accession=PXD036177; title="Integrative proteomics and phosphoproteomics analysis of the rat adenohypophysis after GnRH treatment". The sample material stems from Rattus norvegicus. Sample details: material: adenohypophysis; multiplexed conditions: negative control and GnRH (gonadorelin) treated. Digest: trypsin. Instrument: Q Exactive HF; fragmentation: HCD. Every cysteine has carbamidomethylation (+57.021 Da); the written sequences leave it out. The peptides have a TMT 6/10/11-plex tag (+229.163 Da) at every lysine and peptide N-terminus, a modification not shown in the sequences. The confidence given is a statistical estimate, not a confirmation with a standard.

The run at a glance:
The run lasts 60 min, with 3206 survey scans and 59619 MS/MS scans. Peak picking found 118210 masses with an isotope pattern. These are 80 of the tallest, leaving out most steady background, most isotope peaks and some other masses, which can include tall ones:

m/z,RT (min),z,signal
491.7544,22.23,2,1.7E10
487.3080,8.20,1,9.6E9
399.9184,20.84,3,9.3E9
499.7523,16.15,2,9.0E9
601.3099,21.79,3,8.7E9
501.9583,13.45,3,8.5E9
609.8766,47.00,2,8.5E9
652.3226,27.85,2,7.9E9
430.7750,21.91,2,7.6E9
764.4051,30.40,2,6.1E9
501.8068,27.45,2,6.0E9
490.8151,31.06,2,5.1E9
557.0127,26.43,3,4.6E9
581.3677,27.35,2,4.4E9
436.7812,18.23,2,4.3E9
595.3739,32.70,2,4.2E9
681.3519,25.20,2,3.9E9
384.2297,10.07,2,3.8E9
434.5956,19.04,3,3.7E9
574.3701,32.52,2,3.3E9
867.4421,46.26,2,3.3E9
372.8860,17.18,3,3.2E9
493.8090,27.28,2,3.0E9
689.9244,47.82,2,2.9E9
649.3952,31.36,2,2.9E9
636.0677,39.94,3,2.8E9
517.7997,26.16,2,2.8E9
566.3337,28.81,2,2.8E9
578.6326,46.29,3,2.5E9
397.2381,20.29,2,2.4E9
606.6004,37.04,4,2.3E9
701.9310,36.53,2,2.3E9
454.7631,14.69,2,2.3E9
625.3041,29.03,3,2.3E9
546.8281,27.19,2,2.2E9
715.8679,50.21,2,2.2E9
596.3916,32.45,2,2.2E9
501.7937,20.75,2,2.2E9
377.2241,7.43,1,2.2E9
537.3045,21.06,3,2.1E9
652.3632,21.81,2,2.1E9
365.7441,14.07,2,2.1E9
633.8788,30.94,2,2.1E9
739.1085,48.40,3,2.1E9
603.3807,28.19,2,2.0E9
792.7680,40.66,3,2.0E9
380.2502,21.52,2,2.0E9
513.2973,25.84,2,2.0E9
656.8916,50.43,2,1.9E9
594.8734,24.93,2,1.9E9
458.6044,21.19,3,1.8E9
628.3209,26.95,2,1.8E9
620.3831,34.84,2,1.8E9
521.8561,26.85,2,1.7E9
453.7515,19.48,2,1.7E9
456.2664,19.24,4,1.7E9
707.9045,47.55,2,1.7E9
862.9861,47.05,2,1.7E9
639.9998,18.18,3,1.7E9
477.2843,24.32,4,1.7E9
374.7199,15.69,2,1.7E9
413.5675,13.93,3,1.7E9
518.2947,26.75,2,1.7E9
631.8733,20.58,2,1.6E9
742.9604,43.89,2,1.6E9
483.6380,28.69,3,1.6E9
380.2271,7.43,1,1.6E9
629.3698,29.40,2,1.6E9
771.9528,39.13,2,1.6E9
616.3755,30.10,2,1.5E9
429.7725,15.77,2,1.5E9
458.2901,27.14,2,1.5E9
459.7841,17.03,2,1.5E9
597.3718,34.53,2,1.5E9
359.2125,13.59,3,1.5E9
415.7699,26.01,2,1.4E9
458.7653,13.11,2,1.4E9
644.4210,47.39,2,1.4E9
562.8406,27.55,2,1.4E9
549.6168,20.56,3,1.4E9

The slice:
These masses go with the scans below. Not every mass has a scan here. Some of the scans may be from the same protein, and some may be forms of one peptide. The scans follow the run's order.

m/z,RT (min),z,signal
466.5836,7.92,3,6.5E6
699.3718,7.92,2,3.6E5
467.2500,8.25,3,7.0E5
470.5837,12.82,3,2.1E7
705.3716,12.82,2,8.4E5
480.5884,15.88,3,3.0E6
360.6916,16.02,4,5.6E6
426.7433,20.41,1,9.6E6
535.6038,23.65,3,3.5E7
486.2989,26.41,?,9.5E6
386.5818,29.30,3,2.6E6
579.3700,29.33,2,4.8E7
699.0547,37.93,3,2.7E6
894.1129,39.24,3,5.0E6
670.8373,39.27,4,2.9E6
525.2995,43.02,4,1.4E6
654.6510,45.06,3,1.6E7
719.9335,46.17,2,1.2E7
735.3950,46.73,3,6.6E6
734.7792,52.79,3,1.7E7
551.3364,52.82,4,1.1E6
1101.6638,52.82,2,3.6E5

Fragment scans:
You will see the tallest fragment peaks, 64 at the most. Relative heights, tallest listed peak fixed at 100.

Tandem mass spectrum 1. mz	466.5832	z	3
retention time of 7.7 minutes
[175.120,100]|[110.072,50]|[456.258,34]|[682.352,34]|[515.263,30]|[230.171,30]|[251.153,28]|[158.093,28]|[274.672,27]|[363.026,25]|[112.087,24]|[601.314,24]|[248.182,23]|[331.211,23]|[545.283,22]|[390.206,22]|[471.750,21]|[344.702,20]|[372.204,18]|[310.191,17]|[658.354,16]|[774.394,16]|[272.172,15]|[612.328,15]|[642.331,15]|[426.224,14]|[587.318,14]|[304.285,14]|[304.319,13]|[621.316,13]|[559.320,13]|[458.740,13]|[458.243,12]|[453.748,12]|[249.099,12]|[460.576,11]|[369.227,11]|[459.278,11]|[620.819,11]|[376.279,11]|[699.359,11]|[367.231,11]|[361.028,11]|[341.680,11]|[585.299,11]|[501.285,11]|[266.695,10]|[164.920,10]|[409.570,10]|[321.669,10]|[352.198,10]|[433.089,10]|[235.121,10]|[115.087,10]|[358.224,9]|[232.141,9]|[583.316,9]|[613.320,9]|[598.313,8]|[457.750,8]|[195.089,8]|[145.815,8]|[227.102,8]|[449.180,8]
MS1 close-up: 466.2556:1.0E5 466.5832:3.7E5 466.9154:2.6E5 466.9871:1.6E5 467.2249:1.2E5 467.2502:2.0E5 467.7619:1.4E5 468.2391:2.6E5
Candidate: RDQSPESPPR
ID confidence: 0.99
Alternatives: none
Source protein: Neuroendocrine secretory protein 55 (Gnas, Q792G6)
Peak labels:
175.120 y1
272.172 y2
369.227 y3
456.258 y4
585.299 y5
682.352 y6
341.680 y6²⁺
251.153 b2²⁺
471.750 b6²⁺
515.263 b7²⁺
158.093 y1-NH3
352.198 y3-NH3
612.328 b3-NH3
699.359 b4-NH3
460.576 prec-H2O³⁺
112.087 immonium R-NH3
230.171 tag ion

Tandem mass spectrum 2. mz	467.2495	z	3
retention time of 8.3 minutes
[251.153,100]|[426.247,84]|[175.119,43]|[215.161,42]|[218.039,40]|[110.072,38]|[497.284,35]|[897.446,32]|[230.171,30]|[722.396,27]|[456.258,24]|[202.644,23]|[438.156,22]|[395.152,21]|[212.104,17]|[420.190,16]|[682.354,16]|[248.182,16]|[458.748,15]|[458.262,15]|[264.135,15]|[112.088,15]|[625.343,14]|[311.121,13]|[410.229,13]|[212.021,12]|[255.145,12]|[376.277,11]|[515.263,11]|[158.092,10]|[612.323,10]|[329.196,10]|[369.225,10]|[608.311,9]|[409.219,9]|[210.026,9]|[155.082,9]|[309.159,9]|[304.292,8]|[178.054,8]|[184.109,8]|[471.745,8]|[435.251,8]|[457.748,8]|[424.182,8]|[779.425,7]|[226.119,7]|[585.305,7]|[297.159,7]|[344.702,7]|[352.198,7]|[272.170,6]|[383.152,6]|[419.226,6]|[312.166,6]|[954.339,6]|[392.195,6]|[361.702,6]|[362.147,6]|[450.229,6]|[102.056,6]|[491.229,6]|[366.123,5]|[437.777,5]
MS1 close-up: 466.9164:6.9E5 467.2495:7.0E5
Candidate: RDQSPESPPR with an M+2 precursor
ID confidence: 0.90
Alternatives: none
Source protein: Neuroendocrine secretory protein 55 (Gnas, Q792G6)
Peak labels:
175.119 y1
272.170 y2
369.225 y3
456.258 y4
585.305 y5
682.354 y6
897.446 y8
251.153 b2²⁺
471.745 b6²⁺
515.263 b7²⁺
612.323 b9²⁺
158.092 y1-NH3
255.145 y2-NH3
352.198 y3-NH3
102.056 immonium E
112.088 immonium R-NH3
230.171 tag ion

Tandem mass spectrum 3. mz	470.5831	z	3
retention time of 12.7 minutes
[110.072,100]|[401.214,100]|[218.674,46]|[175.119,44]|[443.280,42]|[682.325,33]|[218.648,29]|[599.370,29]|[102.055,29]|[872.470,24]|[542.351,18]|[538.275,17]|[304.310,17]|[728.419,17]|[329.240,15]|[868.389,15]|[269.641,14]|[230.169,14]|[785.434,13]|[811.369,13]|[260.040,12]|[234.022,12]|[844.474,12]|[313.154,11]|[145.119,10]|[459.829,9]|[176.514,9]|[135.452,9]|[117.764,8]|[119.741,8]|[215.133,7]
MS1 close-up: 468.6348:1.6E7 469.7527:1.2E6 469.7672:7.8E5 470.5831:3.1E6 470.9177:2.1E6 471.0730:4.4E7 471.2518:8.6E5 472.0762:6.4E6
Candidate: VNVGEGSHPER
ID confidence: 0.99
Alternatives: none
Source protein: Filamin-C (Flnc, D3ZHA0)
Peak labels:
175.119 y1
401.214 y3
538.275 y4
269.641 y4²⁺
313.154 y5²⁺
682.325 y6
811.369 y7
868.389 y8
329.240 b1
443.280 b2
542.351 b3
599.370 b4
728.419 b5
785.434 b6
872.470 b7
844.474 a7
102.055 immonium E
110.072 immonium H
230.169 tag ion

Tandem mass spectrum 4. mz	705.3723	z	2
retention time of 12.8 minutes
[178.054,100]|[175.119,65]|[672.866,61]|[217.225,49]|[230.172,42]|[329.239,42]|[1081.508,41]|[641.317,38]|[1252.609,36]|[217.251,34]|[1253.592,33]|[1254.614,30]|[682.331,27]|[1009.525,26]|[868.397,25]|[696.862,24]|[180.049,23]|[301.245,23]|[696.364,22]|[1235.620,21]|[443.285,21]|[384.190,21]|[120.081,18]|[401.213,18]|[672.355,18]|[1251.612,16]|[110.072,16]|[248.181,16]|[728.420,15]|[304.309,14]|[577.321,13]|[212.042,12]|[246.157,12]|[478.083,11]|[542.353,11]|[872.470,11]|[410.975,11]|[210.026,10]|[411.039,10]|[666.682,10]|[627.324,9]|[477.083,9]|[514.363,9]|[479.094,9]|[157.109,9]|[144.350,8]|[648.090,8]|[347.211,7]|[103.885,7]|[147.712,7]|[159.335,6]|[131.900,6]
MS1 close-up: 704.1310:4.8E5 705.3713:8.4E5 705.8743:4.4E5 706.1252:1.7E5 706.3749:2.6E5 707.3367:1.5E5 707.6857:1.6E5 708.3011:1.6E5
The same neutral mass as scan 3, in a different charge state and at about the same time. The peaks in common include that scan's b2, b3, b5, b7, y1, y3, y6 and y8.
Candidate: VNVGEGSHPER
ID confidence: 0.99
Alternatives: none
Source protein: Filamin-C (Flnc, D3ZHA0)
Peak labels:
175.119 y1
401.213 y3
682.331 y6
868.397 y8
1081.508 y10
329.239 b1
443.285 b2
542.353 b3
728.420 b5
872.470 b7
1009.525 b8
1235.620 b10
157.109 y1-H2O
384.190 y3-NH3
301.245 a1
514.363 a3
696.364 prec-H2O²⁺
696.862 prec-NH3²⁺
110.072 immonium H
230.172 tag ion

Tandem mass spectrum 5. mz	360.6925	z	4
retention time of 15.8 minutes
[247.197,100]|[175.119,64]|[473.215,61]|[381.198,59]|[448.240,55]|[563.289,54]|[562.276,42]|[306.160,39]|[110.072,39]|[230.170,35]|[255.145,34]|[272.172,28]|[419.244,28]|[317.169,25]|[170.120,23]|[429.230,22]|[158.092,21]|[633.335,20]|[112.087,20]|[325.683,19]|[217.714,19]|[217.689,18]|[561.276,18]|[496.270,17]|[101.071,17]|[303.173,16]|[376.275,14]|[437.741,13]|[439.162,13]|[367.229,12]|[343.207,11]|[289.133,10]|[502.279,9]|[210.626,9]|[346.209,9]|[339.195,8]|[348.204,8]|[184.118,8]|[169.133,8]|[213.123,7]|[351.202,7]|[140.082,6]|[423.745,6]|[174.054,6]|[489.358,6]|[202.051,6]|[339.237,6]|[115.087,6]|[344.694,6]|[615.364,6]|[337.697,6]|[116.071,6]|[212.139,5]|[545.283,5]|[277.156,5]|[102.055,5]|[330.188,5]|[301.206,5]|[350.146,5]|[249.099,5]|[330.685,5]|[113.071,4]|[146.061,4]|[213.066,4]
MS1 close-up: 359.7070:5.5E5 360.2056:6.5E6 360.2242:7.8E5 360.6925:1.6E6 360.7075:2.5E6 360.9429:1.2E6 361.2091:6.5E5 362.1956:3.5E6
Candidate: HEHQLM[Oxidation]LMR
ID confidence: 0.99
Alternatives: none
Source protein: Paraspeckle component 1 (Pspc1, Q4KLH4)
Peak labels:
175.119 y1
306.160 y2
419.244 y3
367.229 b1
184.118 b1²⁺
496.270 b2
633.335 b3
317.169 b3²⁺
381.198 b4²⁺
437.741 b5²⁺
158.092 y1-NH3
289.133 y2-NH3
502.279 y4-CH4SO
615.364 y5-CH4SO
429.230 b5-NH3²⁺
339.237 a1
344.694 prec-CH4SO⁴⁺
101.071 immonium Q
102.055 immonium E
110.072 immonium H
112.087 immonium R-NH3
230.170 tag ion

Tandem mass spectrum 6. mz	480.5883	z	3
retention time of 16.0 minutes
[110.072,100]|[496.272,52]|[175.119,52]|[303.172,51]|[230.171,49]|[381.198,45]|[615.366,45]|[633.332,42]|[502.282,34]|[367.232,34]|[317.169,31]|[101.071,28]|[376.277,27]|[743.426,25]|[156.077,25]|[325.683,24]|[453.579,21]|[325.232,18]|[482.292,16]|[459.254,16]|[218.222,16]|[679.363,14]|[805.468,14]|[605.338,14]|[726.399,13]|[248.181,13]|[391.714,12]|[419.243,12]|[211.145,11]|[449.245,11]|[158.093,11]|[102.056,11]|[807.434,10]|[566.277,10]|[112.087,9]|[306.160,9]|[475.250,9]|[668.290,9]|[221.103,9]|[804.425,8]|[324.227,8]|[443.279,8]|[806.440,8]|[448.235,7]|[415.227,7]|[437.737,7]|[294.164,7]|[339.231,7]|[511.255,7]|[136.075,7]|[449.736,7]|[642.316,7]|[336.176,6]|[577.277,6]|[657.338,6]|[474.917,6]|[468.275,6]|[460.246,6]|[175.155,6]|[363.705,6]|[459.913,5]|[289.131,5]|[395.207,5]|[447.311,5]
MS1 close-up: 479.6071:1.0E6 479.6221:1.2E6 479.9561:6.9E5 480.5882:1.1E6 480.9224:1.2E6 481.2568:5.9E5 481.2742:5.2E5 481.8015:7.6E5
Same neutral mass as scan 5, at another charge and at about the same time. Recurring here: scan 5's b2, b3, b3²⁺, b4²⁺, b5²⁺, y1, y2 and y3.
Candidate: HEHQLM[Oxidation]LMR
ID confidence: 0.99
Alternatives: none
Source protein: Paraspeckle component 1 (Pspc1, Q4KLH4)
Peak labels:
175.119 y1
306.160 y2
419.243 y3
566.277 y4
679.363 y5
367.232 b1
496.272 b2
633.332 b3
317.169 b3²⁺
381.198 b4²⁺
437.737 b5²⁺
511.255 b6²⁺
158.093 y1-NH3
289.131 y2-NH3
502.282 y4-CH4SO
615.366 y5-CH4SO
743.426 y6-CH4SO
339.231 a1
468.275 a2
605.338 a3
459.254 prec-CH4SO³⁺
474.917 prec-NH3³⁺
101.071 immonium Q
102.056 immonium E
110.072 immonium H
112.087 immonium R-NH3
230.171 tag ion
475.250 prec-NH3³⁺ M+1

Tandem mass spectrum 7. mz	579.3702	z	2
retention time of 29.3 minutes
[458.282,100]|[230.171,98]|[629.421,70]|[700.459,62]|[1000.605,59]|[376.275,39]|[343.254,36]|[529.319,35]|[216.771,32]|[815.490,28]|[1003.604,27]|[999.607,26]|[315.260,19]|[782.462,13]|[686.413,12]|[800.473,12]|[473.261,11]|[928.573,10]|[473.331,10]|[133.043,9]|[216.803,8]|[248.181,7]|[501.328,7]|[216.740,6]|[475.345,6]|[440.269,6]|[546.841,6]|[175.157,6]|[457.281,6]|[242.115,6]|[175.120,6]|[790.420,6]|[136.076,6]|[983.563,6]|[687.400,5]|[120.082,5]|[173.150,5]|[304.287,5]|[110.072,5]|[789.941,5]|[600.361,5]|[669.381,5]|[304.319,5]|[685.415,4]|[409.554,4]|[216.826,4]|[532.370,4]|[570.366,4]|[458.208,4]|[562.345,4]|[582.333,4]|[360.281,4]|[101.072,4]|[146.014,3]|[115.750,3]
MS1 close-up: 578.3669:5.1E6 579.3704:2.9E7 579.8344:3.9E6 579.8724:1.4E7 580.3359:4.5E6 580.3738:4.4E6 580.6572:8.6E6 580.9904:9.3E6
Candidate: IDAPGVK
ID confidence: 0.99
Alternatives: none
Source protein: Xaa-Pro aminopeptidase 1 (Xpnpep1, O54975)
Peak labels:
376.275 y1
475.345 y2
532.370 y3
629.421 y4
700.459 y5
815.490 y6
343.254 b1
458.282 b2
529.319 b3
782.462 b6
440.269 b2-H2O
315.260 a1
501.328 a3
570.366 prec-H2O²⁺
230.171 tag ion

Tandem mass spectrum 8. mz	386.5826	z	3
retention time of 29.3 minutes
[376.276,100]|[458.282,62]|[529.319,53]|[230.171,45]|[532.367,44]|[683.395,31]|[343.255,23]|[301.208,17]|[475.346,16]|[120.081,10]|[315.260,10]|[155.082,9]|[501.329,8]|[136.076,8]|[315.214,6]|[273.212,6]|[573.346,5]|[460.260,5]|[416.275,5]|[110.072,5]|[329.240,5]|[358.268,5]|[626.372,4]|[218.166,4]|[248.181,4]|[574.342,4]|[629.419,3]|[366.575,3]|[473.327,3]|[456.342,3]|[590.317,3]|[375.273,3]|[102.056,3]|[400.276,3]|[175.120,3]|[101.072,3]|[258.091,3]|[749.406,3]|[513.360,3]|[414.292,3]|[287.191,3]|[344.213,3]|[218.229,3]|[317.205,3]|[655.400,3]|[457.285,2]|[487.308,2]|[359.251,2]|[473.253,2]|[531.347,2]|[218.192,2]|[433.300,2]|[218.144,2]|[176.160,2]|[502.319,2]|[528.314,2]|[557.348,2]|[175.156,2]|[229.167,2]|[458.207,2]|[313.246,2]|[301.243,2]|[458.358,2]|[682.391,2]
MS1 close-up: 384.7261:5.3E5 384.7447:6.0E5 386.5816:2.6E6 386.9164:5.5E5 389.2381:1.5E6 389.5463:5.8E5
The same neutral mass as scan 7, in a different charge state and at about the same time. Recurring here: that scan's b1, b2, b3, y1, y2, y3 and y4.
Candidate: IDAPGVK
ID confidence: 0.99
Alternatives: none
Source protein: Xaa-Pro aminopeptidase 1 (Xpnpep1, O54975)
Peak labels:
376.276 y1
475.346 y2
532.367 y3
629.419 y4
315.214 y4²⁺
343.255 b1
458.282 b2
529.319 b3
626.372 b4
683.395 b5
358.268 y1-H2O
359.251 y1-NH3
315.260 a1
501.329 a3
655.400 a5
155.082 internal PG
230.171 tag ion

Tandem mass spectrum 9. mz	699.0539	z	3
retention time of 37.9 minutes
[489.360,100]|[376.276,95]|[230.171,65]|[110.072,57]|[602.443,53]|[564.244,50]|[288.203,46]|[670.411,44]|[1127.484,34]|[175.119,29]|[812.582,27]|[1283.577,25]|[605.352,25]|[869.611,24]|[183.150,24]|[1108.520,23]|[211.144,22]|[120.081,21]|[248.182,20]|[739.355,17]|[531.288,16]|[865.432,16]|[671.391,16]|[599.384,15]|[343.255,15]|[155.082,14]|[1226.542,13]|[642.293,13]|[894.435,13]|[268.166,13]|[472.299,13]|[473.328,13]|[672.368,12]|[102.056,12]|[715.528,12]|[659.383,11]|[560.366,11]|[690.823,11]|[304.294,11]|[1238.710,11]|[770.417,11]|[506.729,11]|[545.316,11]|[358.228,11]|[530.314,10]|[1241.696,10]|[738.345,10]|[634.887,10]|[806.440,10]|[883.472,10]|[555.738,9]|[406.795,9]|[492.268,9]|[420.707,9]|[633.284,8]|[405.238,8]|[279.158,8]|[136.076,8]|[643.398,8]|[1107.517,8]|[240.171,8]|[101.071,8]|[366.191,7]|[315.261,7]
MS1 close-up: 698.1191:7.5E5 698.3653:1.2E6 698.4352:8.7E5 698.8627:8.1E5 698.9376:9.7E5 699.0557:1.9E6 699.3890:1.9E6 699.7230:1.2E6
Candidate: HNEETGDN[Deamidated]VGPLIIK
ID confidence: 0.99
Alternatives: none
Source protein: CDGSH iron-sulfur domain-containing protein 1 (Cisd1, B0K020)
Peak labels:
376.276 y1
489.360 y2
602.443 y3
715.528 y4
812.582 y5
406.795 y5²⁺
869.611 y6
739.355 b4
420.707 b5²⁺
506.729 b7²⁺
1127.484 b8
564.244 b8²⁺
1226.542 b9
1283.577 b10
642.293 b10²⁺
690.823 b11²⁺
1238.710 y10-NH3
555.738 b8-NH3²⁺
633.284 b10-H2O²⁺
738.345 b12-H2O²⁺
155.082 internal GP
183.150 internal PL-CO
211.144 internal PL
268.166 internal GPL
102.056 immonium E
110.072 immonium H
230.171 tag ion

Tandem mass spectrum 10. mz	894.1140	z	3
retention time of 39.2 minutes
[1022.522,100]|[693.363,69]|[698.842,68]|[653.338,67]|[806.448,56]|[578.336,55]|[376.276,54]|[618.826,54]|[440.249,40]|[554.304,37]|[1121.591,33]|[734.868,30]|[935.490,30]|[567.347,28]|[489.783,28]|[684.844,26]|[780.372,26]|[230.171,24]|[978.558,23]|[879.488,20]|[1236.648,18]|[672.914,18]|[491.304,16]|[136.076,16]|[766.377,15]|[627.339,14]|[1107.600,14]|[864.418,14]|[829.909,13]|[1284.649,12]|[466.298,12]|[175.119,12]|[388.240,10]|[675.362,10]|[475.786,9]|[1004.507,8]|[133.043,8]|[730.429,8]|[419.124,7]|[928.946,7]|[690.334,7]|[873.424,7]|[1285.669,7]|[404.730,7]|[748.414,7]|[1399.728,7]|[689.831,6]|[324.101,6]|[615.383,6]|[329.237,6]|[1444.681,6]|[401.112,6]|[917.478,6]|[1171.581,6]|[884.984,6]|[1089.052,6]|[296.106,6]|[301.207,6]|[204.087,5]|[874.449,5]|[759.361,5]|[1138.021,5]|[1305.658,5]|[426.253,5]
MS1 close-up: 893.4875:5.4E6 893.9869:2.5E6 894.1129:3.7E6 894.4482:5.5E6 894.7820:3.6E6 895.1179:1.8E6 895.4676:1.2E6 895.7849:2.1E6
Candidate: VHTPSGAVEECYVSELDSDK
ID confidence: 0.99
Alternatives: none
Source protein: Filamin-C (Flnc, D3ZHA0)
Peak labels:
376.276 y1
491.304 y2
578.336 y3
693.363 y4
806.448 y5
935.490 y6
1022.522 y7
1121.591 y8
1284.649 y9
1444.681 y10
329.237 b1
466.298 b2
567.347 b3
404.730 b6²⁺
879.488 b7
440.249 b7²⁺
978.558 b8
489.783 b8²⁺
1107.600 b9
554.304 b9²⁺
1236.648 b10
618.826 b10²⁺
698.842 b11²⁺
780.372 b12²⁺
829.909 b13²⁺
873.424 b14²⁺
917.478 y6-H2O
1004.507 y7-H2O
689.831 b11-H2O²⁺
864.418 b14-H2O²⁺
928.946 b15-H2O²⁺
296.106 internal CY-CO
324.101 internal CY
401.112 internal EEC-H2O
419.124 internal EEC
133.043 immonium C(cam)
136.076 immonium Y
230.171 tag ion
690.334 b11-H2O²⁺ M+1

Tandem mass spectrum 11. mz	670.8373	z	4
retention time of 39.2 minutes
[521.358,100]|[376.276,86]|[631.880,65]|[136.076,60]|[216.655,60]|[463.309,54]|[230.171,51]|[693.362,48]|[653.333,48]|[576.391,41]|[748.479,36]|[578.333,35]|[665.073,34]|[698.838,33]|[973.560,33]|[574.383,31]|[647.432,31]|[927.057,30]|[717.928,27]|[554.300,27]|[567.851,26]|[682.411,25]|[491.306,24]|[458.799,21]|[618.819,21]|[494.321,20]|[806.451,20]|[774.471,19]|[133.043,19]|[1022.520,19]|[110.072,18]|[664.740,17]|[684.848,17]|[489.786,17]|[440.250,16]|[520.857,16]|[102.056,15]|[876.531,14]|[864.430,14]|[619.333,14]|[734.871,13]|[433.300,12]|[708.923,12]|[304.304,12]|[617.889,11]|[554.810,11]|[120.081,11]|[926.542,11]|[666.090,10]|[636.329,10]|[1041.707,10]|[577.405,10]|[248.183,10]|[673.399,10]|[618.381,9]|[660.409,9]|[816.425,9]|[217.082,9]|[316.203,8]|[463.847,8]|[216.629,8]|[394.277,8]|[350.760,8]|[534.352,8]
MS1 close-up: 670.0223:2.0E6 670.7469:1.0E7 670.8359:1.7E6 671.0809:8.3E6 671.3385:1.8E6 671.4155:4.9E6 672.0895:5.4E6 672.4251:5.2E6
The same neutral mass as scan 10, at another charge and at about the same time. The peaks in common include scan 10's b10²⁺, b11²⁺, y1, y2, y3, y4, y5 and y7.
Candidate: VHTPSGAVEECYVSELDSDK
ID confidence: 0.99
Alternatives: none
Source protein: Filamin-C (Flnc, D3ZHA0)
Peak labels:
376.276 y1
491.306 y2
578.333 y3
693.362 y4
806.451 y5
1022.520 y7
440.250 b7²⁺
489.786 b8²⁺
554.300 b9²⁺
618.819 b10²⁺
698.838 b11²⁺
864.430 b14-H2O²⁺
102.056 immonium E
110.072 immonium H
133.043 immonium C(cam)
136.076 immonium Y
230.171 tag ion
Likely interfering peptide: TKVEAFQTAISK (3+, m/z 670.75): y2 463.309, y3 576.391, y4 647.432, y5 748.479, y6 876.531

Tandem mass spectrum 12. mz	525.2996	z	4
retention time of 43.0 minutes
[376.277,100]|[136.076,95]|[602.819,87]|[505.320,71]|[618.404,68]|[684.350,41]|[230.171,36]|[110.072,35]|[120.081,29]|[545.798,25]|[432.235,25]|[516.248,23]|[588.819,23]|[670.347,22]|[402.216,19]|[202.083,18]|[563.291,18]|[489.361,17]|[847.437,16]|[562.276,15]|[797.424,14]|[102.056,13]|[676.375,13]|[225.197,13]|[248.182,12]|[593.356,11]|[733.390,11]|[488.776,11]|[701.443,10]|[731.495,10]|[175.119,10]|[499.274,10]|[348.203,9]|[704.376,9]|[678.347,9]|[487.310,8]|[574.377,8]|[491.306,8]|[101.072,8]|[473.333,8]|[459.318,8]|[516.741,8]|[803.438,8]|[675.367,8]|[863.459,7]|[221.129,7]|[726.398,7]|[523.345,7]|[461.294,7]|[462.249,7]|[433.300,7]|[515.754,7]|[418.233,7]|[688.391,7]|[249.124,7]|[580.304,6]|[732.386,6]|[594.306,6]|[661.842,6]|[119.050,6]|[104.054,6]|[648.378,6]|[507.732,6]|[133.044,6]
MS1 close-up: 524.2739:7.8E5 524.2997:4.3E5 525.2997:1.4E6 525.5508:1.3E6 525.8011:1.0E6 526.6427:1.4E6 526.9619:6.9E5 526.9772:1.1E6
Candidate: GDPIGGHINNYLLEK
ID confidence: 0.99
Alternatives: none
Source protein: Unconventional myosin-Id (Myo1d, Q63357)
Peak labels:
376.277 y1
505.320 y2
618.404 y3
731.495 y4
402.216 b2
499.274 b3
726.398 b6
863.459 b7
432.235 b7²⁺
488.776 b8²⁺
545.798 b9²⁺
602.819 b10²⁺
684.350 b11²⁺
487.310 y2-H2O
594.306 b10-NH3²⁺
732.386 b12-NH3²⁺
462.249 internal PIGGH
102.056 immonium E
110.072 immonium H
136.076 immonium Y
230.171 tag ion

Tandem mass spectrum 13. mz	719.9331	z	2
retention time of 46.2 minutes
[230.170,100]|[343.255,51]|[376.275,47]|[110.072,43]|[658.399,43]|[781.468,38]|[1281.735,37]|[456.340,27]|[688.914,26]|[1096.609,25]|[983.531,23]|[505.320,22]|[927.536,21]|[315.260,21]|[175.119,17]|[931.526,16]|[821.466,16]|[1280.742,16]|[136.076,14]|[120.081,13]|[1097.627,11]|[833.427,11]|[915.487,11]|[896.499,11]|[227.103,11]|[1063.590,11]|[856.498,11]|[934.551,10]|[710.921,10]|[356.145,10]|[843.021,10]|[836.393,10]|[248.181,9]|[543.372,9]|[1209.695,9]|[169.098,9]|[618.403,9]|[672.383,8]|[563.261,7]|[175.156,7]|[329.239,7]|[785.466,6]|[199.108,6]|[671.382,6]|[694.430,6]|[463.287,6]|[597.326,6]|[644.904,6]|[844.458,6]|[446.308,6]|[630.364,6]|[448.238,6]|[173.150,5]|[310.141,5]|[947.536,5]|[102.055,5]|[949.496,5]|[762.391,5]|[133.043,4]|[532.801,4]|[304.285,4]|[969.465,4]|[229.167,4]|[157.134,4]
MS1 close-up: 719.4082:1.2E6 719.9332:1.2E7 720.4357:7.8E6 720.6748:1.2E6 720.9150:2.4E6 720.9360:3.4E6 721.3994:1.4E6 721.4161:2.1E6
Candidate: LLSDYIEK
ID confidence: 0.99
Alternatives: none
Source protein: CCM2 scaffold protein (Ccm2, A0A8I5ZT10)
Peak labels:
376.275 y1
505.320 y2
618.403 y3
781.468 y4
896.499 y5
983.531 y6
1096.609 y7
343.255 b1
456.340 b2
543.372 b3
658.399 b4
821.466 b5
934.551 b6
1063.590 b7
315.260 a1
102.055 immonium E
136.076 immonium Y
230.170 tag ion

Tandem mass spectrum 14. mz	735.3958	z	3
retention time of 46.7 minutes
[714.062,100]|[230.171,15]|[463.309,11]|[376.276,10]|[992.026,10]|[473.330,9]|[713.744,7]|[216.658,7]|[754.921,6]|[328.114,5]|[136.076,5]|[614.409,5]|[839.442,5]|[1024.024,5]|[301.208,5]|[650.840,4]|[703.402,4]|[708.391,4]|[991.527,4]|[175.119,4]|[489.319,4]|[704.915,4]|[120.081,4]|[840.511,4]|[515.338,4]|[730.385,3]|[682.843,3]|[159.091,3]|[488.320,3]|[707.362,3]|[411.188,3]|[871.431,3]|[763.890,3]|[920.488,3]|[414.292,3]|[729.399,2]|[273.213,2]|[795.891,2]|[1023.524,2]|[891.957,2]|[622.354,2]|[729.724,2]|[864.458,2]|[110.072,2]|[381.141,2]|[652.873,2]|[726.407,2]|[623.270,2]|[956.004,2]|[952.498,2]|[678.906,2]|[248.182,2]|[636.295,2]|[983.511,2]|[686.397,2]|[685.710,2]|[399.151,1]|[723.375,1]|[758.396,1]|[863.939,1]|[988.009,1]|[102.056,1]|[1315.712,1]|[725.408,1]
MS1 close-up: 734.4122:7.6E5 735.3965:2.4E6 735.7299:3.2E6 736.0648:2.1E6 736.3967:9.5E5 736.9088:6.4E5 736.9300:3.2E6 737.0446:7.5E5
Candidate: none found

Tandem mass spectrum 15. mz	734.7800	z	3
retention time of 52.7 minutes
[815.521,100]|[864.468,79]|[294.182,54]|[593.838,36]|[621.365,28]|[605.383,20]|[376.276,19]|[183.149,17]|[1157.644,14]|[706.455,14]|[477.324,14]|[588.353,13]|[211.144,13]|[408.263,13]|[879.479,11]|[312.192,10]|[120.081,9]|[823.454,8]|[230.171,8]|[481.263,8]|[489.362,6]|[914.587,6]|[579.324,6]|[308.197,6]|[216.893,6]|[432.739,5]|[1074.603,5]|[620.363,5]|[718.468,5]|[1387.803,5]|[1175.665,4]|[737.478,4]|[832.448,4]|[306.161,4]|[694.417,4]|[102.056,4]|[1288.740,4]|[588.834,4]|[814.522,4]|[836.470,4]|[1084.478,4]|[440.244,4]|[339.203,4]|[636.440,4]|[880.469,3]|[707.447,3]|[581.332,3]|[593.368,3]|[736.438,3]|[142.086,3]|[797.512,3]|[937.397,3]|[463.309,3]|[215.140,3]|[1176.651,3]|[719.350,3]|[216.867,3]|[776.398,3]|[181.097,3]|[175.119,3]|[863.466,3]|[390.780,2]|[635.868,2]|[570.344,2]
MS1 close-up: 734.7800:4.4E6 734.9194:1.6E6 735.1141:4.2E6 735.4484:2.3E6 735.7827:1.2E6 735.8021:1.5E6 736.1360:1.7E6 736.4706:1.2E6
Candidate: GSLTFEPLTLVPIQTK
ID confidence: 0.99
Alternatives: none
Source protein: Xaa-Pro aminopeptidase 1 (Xpnpep1, O54975)
Peak labels:
376.276 y1
477.324 y2
605.383 y3
718.468 y4
815.521 y5
408.263 y5²⁺
914.587 y6
588.353 b4
864.468 b6
1074.603 b8
1288.740 b10
1387.803 b11
797.512 y5-H2O
570.344 b4-H2O
1157.644 b9-H2O
836.470 a6
183.149 internal PL-CO
211.144 internal PL
215.140 internal LT
294.182 internal PLT-H2O
312.192 internal PLT
339.203 internal PIQ
102.056 immonium E
120.081 immonium F
230.171 tag ion
Likely interfering peptide: GFFIEPTVFSNVTDDMR (3+, m/z 735.37): y1 175.119, y2 306.161, b3 581.332, b4 694.417, b5 823.454, y9 1084.478

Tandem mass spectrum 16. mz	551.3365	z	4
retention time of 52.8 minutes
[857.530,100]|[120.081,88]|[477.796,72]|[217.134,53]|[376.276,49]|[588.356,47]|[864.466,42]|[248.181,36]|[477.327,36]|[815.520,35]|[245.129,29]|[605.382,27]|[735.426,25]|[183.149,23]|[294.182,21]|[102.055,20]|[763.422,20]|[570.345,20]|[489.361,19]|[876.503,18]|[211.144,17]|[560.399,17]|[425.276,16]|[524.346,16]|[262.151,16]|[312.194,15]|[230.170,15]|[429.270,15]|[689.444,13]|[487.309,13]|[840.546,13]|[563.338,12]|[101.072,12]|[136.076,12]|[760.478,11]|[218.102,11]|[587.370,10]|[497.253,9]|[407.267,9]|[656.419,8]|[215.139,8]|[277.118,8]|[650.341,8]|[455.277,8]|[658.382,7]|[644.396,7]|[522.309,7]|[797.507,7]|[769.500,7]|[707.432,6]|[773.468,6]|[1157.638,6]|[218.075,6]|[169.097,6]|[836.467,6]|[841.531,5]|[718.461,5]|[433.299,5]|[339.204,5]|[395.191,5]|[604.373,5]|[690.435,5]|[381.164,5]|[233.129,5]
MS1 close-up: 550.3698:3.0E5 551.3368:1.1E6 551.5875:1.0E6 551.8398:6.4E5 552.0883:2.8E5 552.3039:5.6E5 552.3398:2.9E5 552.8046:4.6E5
The same neutral mass as scan 15, at another charge and at about the same time. Shared peaks include scan 15's b4, b6, y1, y2, y3, y4 and y5.
Candidate: GSLTFEPLTLVPIQTK
ID confidence: 0.99
Alternatives: none
Source protein: Xaa-Pro aminopeptidase 1 (Xpnpep1, O54975)
Peak labels:
376.276 y1
477.327 y2
605.382 y3
718.461 y4
815.520 y5
487.309 b3
588.356 b4
735.426 b5
864.466 b6
587.370 y3-H2O
797.507 y5-H2O
570.345 b4-H2O
1157.638 b9-H2O
707.432 a5
294.182 internal PLT-H2O
312.194 internal PLT
339.204 internal PIQ
425.276 internal PLTL
524.346 internal PLTLV
101.072 immonium Q
102.055 immonium E
120.081 immonium F
230.170 tag ion

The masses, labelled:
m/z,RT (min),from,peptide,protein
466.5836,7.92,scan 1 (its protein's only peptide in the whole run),RDQSPESPPR,Gnas (rests on one peptide)
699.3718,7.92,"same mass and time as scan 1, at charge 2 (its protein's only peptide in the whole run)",RDQSPESPPR,Gnas (rests on one peptide)
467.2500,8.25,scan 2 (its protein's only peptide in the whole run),RDQSPESPPR with an M+2 precursor,Gnas (rests on one peptide)
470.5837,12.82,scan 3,VNVGEGSHPER,Flnc
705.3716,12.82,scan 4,VNVGEGSHPER,Flnc
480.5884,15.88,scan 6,HEHQLM[Oxidation]LMR,Pspc1
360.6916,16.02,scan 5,HEHQLM[Oxidation]LMR,Pspc1
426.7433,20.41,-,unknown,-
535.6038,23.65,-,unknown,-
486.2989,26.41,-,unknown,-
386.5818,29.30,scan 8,IDAPGVK,Xpnpep1
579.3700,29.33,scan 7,IDAPGVK,Xpnpep1
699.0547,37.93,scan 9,HNEETGDN[Deamidated]VGPLIIK,Cisd1
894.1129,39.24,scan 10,VHTPSGAVEECYVSELDSDK,Flnc
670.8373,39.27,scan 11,VHTPSGAVEECYVSELDSDK,Flnc
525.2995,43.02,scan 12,GDPIGGHINNYLLEK,Myo1d
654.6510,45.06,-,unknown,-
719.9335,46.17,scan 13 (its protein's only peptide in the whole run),LLSDYIEK,Ccm2 (rests on one peptide)
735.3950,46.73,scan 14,unknown,-
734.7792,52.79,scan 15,GSLTFEPLTLVPIQTK,Xpnpep1
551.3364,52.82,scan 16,GSLTFEPLTLVPIQTK,Xpnpep1
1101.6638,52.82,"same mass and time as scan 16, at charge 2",GSLTFEPLTLVPIQTK,Xpnpep1

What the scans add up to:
- Scans 3, 4, 10 and 11: 2 peptides of Filamin-C (Flnc, D3ZHA0). These scans cover residues 757-767 and 2445-2464 of its 2726 residues.
- Scans 7, 8, 15 and 16: 2 peptides of Xaa-Pro aminopeptidase 1 (Xpnpep1, O54975). These scans cover residues 242-248 and 555-570 of its 623 residues.